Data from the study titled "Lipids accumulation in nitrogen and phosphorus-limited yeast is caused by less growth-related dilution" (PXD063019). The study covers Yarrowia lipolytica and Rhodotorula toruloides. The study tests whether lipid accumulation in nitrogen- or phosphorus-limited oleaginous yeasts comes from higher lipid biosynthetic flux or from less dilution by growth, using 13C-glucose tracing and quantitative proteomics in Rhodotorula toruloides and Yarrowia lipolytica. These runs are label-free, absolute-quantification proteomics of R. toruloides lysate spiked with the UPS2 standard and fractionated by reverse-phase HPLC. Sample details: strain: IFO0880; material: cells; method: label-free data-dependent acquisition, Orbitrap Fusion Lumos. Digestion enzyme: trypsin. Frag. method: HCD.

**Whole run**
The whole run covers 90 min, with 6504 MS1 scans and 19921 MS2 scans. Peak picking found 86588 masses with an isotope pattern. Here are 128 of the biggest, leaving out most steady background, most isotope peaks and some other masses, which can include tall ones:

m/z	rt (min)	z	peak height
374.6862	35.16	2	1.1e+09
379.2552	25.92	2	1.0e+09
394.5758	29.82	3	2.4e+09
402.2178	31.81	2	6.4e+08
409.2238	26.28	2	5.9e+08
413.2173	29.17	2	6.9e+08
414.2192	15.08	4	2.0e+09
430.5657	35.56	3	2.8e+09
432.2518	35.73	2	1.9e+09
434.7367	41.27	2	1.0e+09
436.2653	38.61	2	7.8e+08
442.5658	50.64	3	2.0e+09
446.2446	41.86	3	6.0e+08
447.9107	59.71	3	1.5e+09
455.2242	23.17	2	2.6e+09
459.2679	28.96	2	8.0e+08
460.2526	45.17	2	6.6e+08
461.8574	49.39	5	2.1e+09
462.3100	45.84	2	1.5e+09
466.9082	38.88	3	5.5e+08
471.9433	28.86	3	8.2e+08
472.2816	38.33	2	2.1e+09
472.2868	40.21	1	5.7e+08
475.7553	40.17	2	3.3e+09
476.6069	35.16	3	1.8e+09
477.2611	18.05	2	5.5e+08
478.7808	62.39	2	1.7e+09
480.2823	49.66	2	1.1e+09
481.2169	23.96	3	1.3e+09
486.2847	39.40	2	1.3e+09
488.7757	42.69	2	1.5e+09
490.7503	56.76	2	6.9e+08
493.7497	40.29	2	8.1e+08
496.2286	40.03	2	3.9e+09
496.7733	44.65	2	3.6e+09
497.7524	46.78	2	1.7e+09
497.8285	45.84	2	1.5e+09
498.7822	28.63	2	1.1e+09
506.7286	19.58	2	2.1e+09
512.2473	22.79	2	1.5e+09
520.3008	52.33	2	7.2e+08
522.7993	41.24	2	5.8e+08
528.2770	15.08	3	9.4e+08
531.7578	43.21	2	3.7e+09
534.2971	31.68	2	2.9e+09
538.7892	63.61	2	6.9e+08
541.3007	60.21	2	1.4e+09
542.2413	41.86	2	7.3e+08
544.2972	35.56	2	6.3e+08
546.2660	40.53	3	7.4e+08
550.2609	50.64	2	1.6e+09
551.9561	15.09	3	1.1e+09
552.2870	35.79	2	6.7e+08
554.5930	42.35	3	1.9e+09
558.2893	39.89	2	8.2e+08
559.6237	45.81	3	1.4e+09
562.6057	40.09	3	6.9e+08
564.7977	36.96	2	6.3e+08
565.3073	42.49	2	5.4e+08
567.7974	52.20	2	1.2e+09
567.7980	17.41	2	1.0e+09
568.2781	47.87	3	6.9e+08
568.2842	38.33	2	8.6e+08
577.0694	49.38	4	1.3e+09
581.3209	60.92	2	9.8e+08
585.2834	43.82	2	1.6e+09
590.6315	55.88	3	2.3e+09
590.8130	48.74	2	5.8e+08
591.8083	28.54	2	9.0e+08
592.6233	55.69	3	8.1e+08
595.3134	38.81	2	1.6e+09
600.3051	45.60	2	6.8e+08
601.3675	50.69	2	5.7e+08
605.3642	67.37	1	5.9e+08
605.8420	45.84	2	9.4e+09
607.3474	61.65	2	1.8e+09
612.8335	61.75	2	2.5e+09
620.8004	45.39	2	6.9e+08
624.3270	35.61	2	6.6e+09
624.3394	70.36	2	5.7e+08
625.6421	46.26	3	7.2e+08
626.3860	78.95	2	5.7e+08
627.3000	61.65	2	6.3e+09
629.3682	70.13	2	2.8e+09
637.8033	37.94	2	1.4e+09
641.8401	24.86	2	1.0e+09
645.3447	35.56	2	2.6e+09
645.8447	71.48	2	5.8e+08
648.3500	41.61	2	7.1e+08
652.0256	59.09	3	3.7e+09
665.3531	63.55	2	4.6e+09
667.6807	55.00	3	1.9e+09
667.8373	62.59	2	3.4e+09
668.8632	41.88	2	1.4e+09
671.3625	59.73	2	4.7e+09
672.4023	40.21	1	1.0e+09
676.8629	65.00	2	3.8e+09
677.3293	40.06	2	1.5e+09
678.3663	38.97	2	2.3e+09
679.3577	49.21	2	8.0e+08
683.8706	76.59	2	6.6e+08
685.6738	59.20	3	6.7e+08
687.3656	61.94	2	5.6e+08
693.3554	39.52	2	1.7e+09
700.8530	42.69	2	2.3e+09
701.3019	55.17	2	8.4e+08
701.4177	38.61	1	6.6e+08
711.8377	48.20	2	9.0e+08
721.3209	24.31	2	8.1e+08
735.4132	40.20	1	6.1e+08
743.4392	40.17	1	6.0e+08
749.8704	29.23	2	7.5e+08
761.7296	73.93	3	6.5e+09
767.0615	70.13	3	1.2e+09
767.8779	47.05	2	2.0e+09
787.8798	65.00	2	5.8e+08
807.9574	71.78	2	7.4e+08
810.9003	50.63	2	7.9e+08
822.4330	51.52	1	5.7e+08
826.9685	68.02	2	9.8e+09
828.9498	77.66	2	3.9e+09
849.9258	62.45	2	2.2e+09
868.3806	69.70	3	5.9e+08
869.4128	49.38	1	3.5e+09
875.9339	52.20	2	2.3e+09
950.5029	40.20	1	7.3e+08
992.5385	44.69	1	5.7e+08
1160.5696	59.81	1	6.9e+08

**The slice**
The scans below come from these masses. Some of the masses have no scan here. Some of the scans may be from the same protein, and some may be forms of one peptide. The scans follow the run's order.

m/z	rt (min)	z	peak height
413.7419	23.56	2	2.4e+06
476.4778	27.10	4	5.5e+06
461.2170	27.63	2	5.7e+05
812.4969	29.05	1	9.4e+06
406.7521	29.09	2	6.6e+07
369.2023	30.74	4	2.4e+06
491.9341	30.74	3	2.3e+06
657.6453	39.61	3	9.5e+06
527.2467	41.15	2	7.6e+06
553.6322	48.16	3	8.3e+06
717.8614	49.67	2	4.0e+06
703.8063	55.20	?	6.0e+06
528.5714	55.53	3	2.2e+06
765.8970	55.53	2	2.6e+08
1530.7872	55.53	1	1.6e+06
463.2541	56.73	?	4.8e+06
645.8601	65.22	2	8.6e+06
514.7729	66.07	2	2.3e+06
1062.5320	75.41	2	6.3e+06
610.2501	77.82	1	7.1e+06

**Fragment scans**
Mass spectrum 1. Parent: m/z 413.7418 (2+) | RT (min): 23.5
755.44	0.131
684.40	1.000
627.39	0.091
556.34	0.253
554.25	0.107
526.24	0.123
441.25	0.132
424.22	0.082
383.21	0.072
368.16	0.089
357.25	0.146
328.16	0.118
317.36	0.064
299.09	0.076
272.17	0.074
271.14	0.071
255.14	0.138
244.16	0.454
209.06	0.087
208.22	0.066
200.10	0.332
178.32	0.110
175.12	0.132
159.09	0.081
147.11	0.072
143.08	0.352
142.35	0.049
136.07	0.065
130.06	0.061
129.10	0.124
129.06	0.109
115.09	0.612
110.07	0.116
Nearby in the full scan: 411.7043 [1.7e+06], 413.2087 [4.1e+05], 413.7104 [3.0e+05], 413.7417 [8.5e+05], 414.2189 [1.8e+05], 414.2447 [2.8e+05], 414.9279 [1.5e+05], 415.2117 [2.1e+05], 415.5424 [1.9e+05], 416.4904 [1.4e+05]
Peak assignments:
147.11 y1
244.16 y2
357.25 y3
556.34 y5
627.39 y6
684.40 y7
755.44 y8
143.08 b2
200.10 b3
271.14 b4
129.10 y1-H2O
115.09 a2
129.06 int. AG
328.16 int. GAAQ
Putative peptide: AAGAAQLPK (secure)

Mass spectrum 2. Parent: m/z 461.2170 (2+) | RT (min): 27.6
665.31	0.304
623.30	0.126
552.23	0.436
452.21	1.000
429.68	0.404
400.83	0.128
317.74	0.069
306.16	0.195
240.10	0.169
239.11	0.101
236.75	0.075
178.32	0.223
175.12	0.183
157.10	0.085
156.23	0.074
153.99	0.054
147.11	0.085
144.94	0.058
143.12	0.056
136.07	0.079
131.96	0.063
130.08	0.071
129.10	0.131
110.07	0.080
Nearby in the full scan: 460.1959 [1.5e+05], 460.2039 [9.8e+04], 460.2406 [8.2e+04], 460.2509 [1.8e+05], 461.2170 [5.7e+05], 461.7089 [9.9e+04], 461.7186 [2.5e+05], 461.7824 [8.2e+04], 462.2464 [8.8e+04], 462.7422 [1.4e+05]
Peak assignments: none made
Putative peptide: no peptide assigned

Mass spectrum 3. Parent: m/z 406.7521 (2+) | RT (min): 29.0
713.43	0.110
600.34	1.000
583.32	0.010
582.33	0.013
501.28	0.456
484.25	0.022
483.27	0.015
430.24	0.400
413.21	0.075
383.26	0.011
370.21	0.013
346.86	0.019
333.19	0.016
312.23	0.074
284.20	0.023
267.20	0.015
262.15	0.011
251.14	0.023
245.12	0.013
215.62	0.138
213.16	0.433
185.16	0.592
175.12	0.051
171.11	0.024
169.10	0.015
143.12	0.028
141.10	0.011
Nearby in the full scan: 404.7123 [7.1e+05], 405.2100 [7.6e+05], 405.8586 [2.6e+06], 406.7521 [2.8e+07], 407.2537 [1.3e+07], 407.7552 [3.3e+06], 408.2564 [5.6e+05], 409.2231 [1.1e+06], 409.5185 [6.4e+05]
Peak assignments:
175.12 y1
262.15 y2
333.19 y3
430.24 y4
215.62 y4++
501.28 y5
251.14 y5++
600.34 y6
713.43 y7
213.16 b2
312.23 b3
383.26 b4
245.12 y2-NH3
413.21 y4-NH3
483.27 y5-H2O
484.25 y5-NH3
582.33 y6-H2O
583.32 y6-NH3
185.16 a2
141.10 int. AP-CO
143.12 int. VA-CO
169.10 int. AP
171.11 int. VA
284.20 int. LVA
Putative peptide: VLVAPASR (secure)

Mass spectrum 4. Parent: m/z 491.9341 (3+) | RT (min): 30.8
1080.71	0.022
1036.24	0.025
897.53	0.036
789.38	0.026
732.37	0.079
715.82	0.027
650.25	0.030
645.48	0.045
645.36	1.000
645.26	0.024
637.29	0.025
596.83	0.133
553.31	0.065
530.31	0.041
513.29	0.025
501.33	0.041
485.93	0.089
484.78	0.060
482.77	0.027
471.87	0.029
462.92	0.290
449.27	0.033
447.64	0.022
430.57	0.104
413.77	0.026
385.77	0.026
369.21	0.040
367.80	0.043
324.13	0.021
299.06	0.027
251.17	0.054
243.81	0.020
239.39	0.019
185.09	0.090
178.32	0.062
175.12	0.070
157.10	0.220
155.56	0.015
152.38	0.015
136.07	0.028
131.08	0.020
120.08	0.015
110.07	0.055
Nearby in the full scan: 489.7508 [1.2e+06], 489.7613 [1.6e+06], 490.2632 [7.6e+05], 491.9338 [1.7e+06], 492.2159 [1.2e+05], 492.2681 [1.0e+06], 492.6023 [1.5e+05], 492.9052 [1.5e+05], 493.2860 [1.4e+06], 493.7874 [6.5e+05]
Peak assignments:
175.12 y1
501.33 y4
251.17 y4++
897.53 y8
449.27 y8++
484.78 y9++
553.31 y10++
596.83 y11++
645.36 y12++
430.57 y12+++
462.92 y13+++
185.09 b2
157.10 a2
485.93 parent-H2O+++
110.07 H immonium
Putative peptide: SPPSHAPLADIGRR (secure)

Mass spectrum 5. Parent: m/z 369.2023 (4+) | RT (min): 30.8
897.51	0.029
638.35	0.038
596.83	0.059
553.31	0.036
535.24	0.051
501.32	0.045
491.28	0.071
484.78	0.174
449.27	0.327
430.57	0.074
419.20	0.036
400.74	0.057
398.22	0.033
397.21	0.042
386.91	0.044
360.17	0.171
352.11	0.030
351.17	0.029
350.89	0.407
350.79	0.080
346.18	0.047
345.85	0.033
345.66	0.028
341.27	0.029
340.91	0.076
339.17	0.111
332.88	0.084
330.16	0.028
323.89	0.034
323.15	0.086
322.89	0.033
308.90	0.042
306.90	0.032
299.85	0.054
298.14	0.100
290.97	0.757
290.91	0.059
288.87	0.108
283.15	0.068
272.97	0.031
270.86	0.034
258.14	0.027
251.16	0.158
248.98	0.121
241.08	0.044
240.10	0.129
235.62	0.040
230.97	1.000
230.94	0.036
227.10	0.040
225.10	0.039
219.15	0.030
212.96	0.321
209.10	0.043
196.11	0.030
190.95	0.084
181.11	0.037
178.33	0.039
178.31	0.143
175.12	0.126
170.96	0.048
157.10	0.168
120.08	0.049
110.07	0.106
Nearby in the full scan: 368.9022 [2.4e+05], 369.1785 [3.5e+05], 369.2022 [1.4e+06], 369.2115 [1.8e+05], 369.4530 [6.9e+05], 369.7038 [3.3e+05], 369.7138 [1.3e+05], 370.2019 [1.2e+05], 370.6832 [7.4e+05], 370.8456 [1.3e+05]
Same neutral mass as scan 4, in a different charge state and at about the same time. Shared peaks include that scan's y4, y4++, y8, y8++, y9++, y10++, y11++ and y12+++.
Peak assignments:
175.12 y1
501.32 y4
251.16 y4++
400.74 y7++
897.51 y8
449.27 y8++
299.85 y8+++
484.78 y9++
553.31 y10++
596.83 y11++
398.22 y11+++
430.57 y12+++
351.17 b4-H2O
157.10 a2
397.21 int. PLAD
419.20 int. PPSH
110.07 H immonium
Putative peptide: SPPSHAPLADIGRR (secure)

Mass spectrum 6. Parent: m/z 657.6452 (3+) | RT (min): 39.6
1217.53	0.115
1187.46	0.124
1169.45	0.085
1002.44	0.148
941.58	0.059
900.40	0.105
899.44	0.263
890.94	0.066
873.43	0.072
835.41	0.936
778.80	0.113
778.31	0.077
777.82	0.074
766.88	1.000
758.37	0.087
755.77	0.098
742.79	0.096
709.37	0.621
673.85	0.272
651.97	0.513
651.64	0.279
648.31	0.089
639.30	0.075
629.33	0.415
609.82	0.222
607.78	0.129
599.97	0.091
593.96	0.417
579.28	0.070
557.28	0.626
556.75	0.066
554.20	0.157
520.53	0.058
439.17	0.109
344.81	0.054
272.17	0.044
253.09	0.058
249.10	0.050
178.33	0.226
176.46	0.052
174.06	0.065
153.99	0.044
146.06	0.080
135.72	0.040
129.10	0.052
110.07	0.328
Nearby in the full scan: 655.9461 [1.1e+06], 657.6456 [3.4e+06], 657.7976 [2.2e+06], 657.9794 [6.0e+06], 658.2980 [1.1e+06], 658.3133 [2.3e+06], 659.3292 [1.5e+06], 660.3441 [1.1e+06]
Peak assignments:
272.17 y2
609.82 y12++
673.85 y13++
709.37 y14++
766.88 y15++
835.41 y16++
557.28 y16+++
899.44 y17++
174.06 b1
439.17 b3
554.20 b4
873.43 y8-NH3
758.37 y15-NH3++
890.94 y17-NH3++
146.06 a1
651.64 parent-H2O+++
651.97 parent-NH3+++
253.09 int. HD
110.07 H immonium
Putative peptide: [Acetyl]-MQHDAQGSAIGSNGFRPR (probable)

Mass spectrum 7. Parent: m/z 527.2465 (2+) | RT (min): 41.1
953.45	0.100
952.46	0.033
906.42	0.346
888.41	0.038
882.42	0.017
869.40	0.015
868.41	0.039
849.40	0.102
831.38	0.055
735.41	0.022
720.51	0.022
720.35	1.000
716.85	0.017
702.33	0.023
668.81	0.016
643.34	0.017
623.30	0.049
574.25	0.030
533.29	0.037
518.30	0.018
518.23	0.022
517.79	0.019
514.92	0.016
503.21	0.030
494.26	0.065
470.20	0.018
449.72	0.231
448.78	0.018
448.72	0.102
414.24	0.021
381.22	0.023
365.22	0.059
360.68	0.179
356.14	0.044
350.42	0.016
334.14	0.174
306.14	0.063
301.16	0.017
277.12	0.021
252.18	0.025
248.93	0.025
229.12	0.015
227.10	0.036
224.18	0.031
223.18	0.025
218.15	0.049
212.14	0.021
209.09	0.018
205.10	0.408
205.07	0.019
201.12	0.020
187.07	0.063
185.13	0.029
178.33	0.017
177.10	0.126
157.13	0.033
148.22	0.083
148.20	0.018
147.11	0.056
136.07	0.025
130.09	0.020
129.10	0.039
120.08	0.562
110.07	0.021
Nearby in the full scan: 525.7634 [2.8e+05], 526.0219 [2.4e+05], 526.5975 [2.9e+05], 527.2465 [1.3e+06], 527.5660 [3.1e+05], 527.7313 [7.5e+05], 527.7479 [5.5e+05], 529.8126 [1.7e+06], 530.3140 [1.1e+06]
Peak assignments:
147.11 y1
218.15 y2
365.22 y3
494.26 y4
623.30 y5
720.35 y6
360.68 y6++
849.40 y7
906.42 y8
205.10 b2
334.14 b3
129.10 y1-H2O
130.09 y1-NH3
201.12 y2-NH3
702.33 y6-H2O
831.38 y7-H2O
888.41 y8-H2O
177.10 a2
306.14 a3
518.23 parent-H2O++
187.07 int. GE
209.09 int. EP-H2O
227.10 int. EP
277.12 int. EF
356.14 int. EPE
503.21 int. PEEF
574.25 int. PEEFA
120.08 F immonium
Putative peptide: FGEPEEFAK (secure)

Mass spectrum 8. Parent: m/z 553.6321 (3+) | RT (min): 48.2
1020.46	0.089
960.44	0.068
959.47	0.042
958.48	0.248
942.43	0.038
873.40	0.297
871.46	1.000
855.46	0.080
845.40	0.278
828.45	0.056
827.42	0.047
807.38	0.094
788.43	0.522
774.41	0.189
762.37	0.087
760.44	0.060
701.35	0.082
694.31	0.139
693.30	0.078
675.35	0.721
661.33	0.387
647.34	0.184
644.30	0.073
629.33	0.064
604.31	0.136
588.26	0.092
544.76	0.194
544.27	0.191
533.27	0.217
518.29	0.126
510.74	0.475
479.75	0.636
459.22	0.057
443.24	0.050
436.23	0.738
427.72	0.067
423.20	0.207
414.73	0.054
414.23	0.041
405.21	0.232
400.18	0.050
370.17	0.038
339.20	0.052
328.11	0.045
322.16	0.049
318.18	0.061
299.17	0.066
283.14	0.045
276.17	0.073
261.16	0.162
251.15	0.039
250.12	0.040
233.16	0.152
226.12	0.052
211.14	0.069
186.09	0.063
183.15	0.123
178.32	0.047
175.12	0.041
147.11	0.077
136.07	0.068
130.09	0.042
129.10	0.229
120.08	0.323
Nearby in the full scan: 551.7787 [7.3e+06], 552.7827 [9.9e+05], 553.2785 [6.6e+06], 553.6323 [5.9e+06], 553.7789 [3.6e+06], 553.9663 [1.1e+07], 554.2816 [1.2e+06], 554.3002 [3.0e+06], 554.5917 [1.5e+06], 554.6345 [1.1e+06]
Peak assignments:
175.12 y1
405.21 y3
661.33 y5
774.41 y6
871.46 y7
436.23 y7++
276.17 b2
533.27 b5
604.31 b6
675.35 b7
788.43 b8
443.24 b9++
644.30 y5-NH3
322.16 y5-H2O++
427.72 y7-NH3++
760.44 a8
183.15 int. IP-CO
211.14 int. IP
339.20 int. PLQ
120.08 F immonium
Putative peptide: KFGAEAAIPLQQETR (secure)

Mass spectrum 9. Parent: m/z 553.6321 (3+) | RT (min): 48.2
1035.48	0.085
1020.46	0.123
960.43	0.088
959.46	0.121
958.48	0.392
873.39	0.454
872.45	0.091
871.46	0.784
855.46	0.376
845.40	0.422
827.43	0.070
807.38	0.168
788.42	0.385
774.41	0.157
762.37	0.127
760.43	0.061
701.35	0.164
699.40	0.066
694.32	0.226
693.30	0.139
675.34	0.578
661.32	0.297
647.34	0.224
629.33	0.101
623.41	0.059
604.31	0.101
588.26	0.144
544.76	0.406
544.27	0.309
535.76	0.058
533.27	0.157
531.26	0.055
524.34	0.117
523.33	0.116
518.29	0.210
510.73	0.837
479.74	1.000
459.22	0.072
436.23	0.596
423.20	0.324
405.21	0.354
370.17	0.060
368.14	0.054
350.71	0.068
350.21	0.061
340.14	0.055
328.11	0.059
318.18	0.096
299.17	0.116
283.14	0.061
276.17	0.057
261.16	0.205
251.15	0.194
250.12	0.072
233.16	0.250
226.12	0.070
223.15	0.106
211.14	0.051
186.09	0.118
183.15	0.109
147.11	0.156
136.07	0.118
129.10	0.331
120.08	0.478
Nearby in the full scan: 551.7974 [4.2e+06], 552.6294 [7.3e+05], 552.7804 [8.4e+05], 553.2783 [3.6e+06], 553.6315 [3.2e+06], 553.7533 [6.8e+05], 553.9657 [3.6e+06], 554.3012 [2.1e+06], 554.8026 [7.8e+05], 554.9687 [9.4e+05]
Same precursor as scan 8 and at about the same time. The peaks in common include that scan's b6, b7, b8, y3, y5, y6, y7 and y7++.
Peak assignments:
405.21 y3
661.32 y5
774.41 y6
871.46 y7
436.23 y7++
533.27 b5
604.31 b6
675.34 b7
788.42 b8
760.43 a8
120.08 F immonium
Putative peptide: KFGAEAAIPLQQETR (secure)

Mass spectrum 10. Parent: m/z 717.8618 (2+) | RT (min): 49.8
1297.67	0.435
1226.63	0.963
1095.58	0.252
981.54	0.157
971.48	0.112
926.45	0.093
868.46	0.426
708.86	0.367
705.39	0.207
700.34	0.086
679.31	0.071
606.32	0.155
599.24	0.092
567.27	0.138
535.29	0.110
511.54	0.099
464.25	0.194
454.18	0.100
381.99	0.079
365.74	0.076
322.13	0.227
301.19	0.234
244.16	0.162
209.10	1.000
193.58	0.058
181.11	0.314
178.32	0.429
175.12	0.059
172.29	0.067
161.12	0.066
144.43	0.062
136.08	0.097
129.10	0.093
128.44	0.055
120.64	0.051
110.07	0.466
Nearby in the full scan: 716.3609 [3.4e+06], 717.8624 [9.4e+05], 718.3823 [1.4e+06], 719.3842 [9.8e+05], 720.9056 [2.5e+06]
Peak assignments:
244.16 y2
301.19 y3
464.25 y4
535.29 y5
606.32 y6
705.39 y7
868.46 y8
981.54 y9
1095.58 y10
1226.63 y11
1297.67 y12
209.10 b2
454.18 b4
567.27 b5
971.48 b9
129.10 y1-H2O
322.13 b3-H2O
181.11 a2
708.86 parent-H2O++
110.07 H immonium
136.08 Y immonium
Putative peptide: HAMNLYVAAYGPK (secure)

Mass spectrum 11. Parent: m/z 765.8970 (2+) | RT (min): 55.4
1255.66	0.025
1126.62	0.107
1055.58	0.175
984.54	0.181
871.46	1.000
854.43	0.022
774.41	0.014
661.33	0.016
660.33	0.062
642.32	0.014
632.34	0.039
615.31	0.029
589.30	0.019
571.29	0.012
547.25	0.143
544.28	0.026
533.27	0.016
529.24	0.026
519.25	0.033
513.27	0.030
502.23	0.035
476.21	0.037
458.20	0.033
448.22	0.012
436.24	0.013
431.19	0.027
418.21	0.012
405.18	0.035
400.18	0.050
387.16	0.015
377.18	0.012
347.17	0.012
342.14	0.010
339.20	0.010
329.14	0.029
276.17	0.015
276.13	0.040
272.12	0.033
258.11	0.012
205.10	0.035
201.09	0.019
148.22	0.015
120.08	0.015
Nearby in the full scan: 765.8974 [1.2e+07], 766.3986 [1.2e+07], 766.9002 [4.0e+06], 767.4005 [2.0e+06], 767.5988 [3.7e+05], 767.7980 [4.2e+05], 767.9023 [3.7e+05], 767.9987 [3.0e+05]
Compared with scan 8, the neutral mass is about 128.10 Da lighter. Recurring here: scan 8's y5, y6, y7 and y7++. Shifted by that mass: scan 8's b5 to 405.18 (b4 here), b6 to 476.21 (b5 here), b7 to 547.25 (b6 here), b8 to 660.33 (b7 here).
Peak assignments:
276.17 y2
533.27 y4
661.33 y5
774.41 y6
871.46 y7
436.24 y7++
984.54 y8
1055.58 y9
1126.62 y10
1255.66 y11
205.10 b2
276.13 b3
405.18 b4
476.21 b5
547.25 b6
660.33 b7
854.43 y7-NH3
387.16 b4-H2O
458.20 b5-H2O
529.24 b6-H2O
642.32 b7-H2O
377.18 a4
448.22 a5
519.25 a6
632.34 a7
201.09 int. AE
258.11 int. QE
272.12 int. AEA
329.14 int. GAEA
339.20 int. PLQ
120.08 F immonium
Putative peptide: FGAEAAIPLQQETR (secure)

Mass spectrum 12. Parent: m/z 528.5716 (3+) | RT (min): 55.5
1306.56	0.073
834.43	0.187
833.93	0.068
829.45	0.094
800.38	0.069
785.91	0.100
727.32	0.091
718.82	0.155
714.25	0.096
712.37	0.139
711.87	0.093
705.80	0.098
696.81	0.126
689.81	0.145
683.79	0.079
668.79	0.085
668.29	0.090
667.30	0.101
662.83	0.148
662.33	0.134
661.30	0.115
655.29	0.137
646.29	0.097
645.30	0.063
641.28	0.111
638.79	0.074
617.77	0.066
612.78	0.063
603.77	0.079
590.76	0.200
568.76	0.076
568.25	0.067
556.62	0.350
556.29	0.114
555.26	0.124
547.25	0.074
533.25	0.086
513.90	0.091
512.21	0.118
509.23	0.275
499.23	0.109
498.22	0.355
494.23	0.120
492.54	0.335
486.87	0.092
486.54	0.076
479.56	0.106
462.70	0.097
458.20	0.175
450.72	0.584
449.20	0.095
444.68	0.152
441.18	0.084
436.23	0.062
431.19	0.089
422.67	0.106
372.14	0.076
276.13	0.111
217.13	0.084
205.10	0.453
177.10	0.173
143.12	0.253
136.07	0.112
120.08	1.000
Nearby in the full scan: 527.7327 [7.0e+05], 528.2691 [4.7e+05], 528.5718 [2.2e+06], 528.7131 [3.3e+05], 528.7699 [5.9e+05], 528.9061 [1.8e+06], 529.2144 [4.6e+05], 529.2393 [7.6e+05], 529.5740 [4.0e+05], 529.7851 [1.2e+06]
Peak assignments:
714.25 y5
462.70 y7++
718.82 y13++
205.10 b2
276.13 b3
547.25 b6
458.20 b5-H2O
177.10 a2
120.08 F immonium
Putative peptide: FGAEAAIPLQQETR and an iron(III) ion in place of three protons (+52.911 Da), position not fixed by the fragments (outside chance)

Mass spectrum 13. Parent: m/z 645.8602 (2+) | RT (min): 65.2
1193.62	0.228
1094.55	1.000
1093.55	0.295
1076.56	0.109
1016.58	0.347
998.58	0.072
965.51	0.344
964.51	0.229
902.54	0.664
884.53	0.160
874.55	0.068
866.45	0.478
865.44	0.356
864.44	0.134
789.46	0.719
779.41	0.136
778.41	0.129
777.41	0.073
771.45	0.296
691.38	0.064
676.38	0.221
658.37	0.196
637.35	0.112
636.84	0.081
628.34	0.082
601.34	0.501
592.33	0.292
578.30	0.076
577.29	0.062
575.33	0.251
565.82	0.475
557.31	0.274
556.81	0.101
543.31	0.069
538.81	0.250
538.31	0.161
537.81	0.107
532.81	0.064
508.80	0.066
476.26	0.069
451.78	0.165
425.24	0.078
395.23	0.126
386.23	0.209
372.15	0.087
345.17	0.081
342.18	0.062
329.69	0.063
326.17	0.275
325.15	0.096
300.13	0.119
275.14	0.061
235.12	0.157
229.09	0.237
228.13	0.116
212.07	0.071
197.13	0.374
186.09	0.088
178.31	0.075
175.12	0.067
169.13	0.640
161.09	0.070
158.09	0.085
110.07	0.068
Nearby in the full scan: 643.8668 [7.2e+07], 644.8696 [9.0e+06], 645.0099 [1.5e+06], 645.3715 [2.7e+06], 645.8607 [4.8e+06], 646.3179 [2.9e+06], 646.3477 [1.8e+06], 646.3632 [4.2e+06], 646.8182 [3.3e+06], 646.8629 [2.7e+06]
Peak assignments:
161.09 y2
275.14 y3
235.12 b2
476.26 b4
575.33 b5
676.38 b6
789.46 b7
395.23 b7++
902.54 b8
451.78 b8++
1016.58 b9
508.80 b9++
565.82 b10++
601.34 b11++
372.15 y4-NH3
345.17 b3-H2O
658.37 b6-H2O
329.69 b6-H2O++
771.45 b7-H2O
386.23 b7-H2O++
884.53 b8-H2O
998.58 b9-H2O
556.81 b10-H2O++
592.33 b11-H2O++
874.55 a8
637.35 parent-NH3++
158.09 int. NA-CO
186.09 int. NA
228.13 int. LN
229.09 int. NN
300.13 int. NNA
342.18 int. LNN
110.07 H immonium
Putative peptide: HPQLVTLLNNAA (secure)

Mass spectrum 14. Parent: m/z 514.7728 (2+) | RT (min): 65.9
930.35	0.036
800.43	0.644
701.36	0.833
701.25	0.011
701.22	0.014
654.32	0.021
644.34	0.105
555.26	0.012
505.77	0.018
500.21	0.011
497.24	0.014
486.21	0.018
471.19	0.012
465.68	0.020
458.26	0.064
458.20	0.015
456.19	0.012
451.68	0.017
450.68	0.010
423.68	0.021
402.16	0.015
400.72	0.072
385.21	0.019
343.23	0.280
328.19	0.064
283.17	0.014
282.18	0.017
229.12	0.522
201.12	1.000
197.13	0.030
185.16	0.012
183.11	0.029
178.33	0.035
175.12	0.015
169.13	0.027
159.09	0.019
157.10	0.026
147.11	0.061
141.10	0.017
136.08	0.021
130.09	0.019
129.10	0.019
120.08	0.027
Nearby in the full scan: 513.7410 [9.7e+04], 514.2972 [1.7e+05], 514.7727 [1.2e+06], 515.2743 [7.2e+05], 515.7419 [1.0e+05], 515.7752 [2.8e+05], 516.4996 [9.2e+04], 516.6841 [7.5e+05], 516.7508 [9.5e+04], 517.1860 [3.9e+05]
Peak assignments:
147.11 y1
343.23 y3
458.26 y4
644.34 y5
701.36 y6
800.43 y7
400.72 y7++
229.12 b2
328.19 b3
385.21 b4
129.10 y1-H2O
130.09 y1-NH3
201.12 a2
505.77 parent-H2O++
157.10 int. VG
169.13 int. PV-CO
197.13 int. PV
456.19 int. GWDP
159.09 W immonium
Putative peptide: DLVGWDPVK (secure)

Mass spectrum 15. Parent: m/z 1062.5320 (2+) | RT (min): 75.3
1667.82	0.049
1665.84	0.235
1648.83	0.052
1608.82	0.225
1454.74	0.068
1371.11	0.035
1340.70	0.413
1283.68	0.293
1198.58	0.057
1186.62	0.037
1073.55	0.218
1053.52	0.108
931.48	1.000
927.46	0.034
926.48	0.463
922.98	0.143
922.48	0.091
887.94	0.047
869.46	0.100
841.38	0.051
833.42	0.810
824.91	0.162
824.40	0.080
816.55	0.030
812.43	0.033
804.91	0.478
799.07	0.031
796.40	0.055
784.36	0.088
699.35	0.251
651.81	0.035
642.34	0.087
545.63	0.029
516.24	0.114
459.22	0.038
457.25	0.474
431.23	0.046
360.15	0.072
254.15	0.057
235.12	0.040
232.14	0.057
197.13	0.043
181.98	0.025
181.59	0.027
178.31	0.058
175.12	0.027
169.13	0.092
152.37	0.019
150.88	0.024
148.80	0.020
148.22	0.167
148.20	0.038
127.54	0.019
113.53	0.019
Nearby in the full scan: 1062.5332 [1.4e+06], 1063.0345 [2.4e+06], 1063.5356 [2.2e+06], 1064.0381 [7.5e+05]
Peak assignments:
175.12 y1
232.14 y2
457.25 y5
642.34 y7
699.35 y8
812.43 y9
869.46 y10
926.48 y11
1073.55 y12
1186.62 y13
1283.68 y14
1340.70 y15
1454.74 y16
1608.82 y18
804.91 y18++
1665.84 y19
833.42 y19++
931.48 y21++
360.15 b3
459.22 b4
516.24 b5
784.36 b8
841.38 b9
1198.58 b12
1667.82 b18
796.40 y18-NH3++
1648.83 y19-NH3
824.91 y19-NH3++
922.98 y21-NH3++
431.23 a4
1053.52 parent-H2O++
169.13 int. PV-CO
197.13 int. PV
254.15 int. PVG
Putative peptide: FDPVGPGNGPLFGGIGGQPGAGR (secure)

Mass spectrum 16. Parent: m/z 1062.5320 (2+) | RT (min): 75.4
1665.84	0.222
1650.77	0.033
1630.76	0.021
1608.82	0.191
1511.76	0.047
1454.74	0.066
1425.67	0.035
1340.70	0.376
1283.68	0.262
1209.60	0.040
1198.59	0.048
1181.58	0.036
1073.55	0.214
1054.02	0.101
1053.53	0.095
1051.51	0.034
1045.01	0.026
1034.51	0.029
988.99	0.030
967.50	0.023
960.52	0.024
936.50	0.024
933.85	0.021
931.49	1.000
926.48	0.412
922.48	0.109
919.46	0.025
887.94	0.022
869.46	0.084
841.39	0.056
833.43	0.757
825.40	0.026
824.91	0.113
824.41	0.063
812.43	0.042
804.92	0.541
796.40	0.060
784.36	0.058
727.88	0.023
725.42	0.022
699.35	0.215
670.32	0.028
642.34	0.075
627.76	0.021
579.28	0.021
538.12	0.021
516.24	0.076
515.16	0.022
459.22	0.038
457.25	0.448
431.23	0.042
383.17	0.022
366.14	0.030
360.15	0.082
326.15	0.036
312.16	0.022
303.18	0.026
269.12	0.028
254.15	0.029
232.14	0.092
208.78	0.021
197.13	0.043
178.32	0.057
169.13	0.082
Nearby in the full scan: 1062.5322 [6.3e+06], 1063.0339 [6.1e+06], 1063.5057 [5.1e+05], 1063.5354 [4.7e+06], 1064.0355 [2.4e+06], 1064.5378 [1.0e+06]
Same precursor as scan 15 and at about the same time. Recurring here: that scan's y14, y15, y16, y18, y18++, y19, y19++ and y21++.
Peak assignments:
232.14 y2
303.18 y3
457.25 y5
642.34 y7
699.35 y8
812.43 y9
869.46 y10
926.48 y11
1073.55 y12
1283.68 y14
1340.70 y15
1454.74 y16
727.88 y16++
1511.76 y17
1608.82 y18
804.92 y18++
1665.84 y19
833.43 y19++
931.49 y21++
988.99 y22++
360.15 b3
459.22 b4
516.24 b5
670.32 b7
784.36 b8
841.39 b9
1051.51 b11
1198.59 b12
796.40 y18-NH3++
824.91 y19-NH3++
1650.77 b18-NH3
431.23 a4
1053.53 parent-H2O++
1054.02 parent-NH3++
169.13 int. PV-CO
197.13 int. PV
254.15 int. PVG
269.12 int. PGN
312.16 int. DPV
326.15 int. GPGN
Putative peptide: FDPVGPGNGPLFGGIGGQPGAGR (secure)

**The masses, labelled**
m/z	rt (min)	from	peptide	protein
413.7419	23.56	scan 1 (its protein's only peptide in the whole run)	AAGAAQLPK	RNA helicase (A0A061AD61) (rests on one peptide)
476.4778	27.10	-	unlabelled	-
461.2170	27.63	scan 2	unlabelled	-
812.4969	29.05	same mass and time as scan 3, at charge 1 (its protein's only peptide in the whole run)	VLVAPASR	RHTO0S03e11320g1_1 (A0A061ATC0) (rests on one peptide)
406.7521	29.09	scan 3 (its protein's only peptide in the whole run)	VLVAPASR	RHTO0S03e11320g1_1 (A0A061ATC0) (rests on one peptide)
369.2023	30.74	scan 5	SPPSHAPLADIGRR	Uncharacterized protein (A0A2S9ZY88)
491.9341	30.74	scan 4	SPPSHAPLADIGRR	Uncharacterized protein (A0A2S9ZY88)
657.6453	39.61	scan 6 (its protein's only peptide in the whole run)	[Acetyl]-MQHDAQGSAIGSNGFRPR	BY PROTMAP: gi|647401223|emb|CDR47307.1| RHTO0S14e02014g1_1 [Rhodosporidium toruloides] (A0A0K3C9H4) (rests on one peptide)
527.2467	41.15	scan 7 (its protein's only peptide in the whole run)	FGEPEEFAK	3-hydroxyacyl-CoA dehydrogenase / 3-hydroxy-2-methylbutyryl-CoA dehydrogenase (A0A511KBF6) (rests on one peptide)
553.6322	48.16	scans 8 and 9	KFGAEAAIPLQQETR	Clu domain-containing protein (A0A0K3C7H3)
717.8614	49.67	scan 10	HAMNLYVAAYGPK	Clu domain-containing protein (A0A0K3C7H3)
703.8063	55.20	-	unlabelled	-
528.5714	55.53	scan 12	FGAEAAIPLQQETR with an iron(III) ion in place of three protons (+52.911 Da) (unlocalised) (only a guess)	Clu domain-containing protein (A0A0K3C7H3), if the peptide is right
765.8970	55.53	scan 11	FGAEAAIPLQQETR	Clu domain-containing protein (A0A0K3C7H3)
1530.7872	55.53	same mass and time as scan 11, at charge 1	FGAEAAIPLQQETR	Clu domain-containing protein (A0A0K3C7H3)
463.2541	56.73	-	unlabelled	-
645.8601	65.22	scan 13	HPQLVTLLNNAA	Clu domain-containing protein (A0A0K3C7H3)
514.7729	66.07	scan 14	DLVGWDPVK	BY PROTMAP: gi|472588572|gb|EMS26044.1| paired amphipathic helix protein Sin3a [Rhodosporidium toruloides NP11] gi|647396361|emb|CDR38474.1| RHTO0S03e09912g1_1 [Rhodosporidium toruloides] (A0A0K3CBT2)
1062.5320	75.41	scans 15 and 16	FDPVGPGNGPLFGGIGGQPGAGR	Uncharacterized protein (A0A2S9ZY88)
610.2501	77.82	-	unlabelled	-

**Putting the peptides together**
- Scans 4, 5, 15 and 16: 2 peptides of Uncharacterized protein (AAT19DRAFT_10877, A0A2S9ZY88). These scans cover residues 263-276 and 352-374 of its 411 residues.
- Scans 8, 9, 10, 11 and 13: 4 peptides of Clu domain-containing protein (FGENESH: predicted gene_2.689, A0A0K3C7H3). These scans cover residues 1323-1347 and 1353-1367 of its 1531 residues. Scan 12 may belong here too.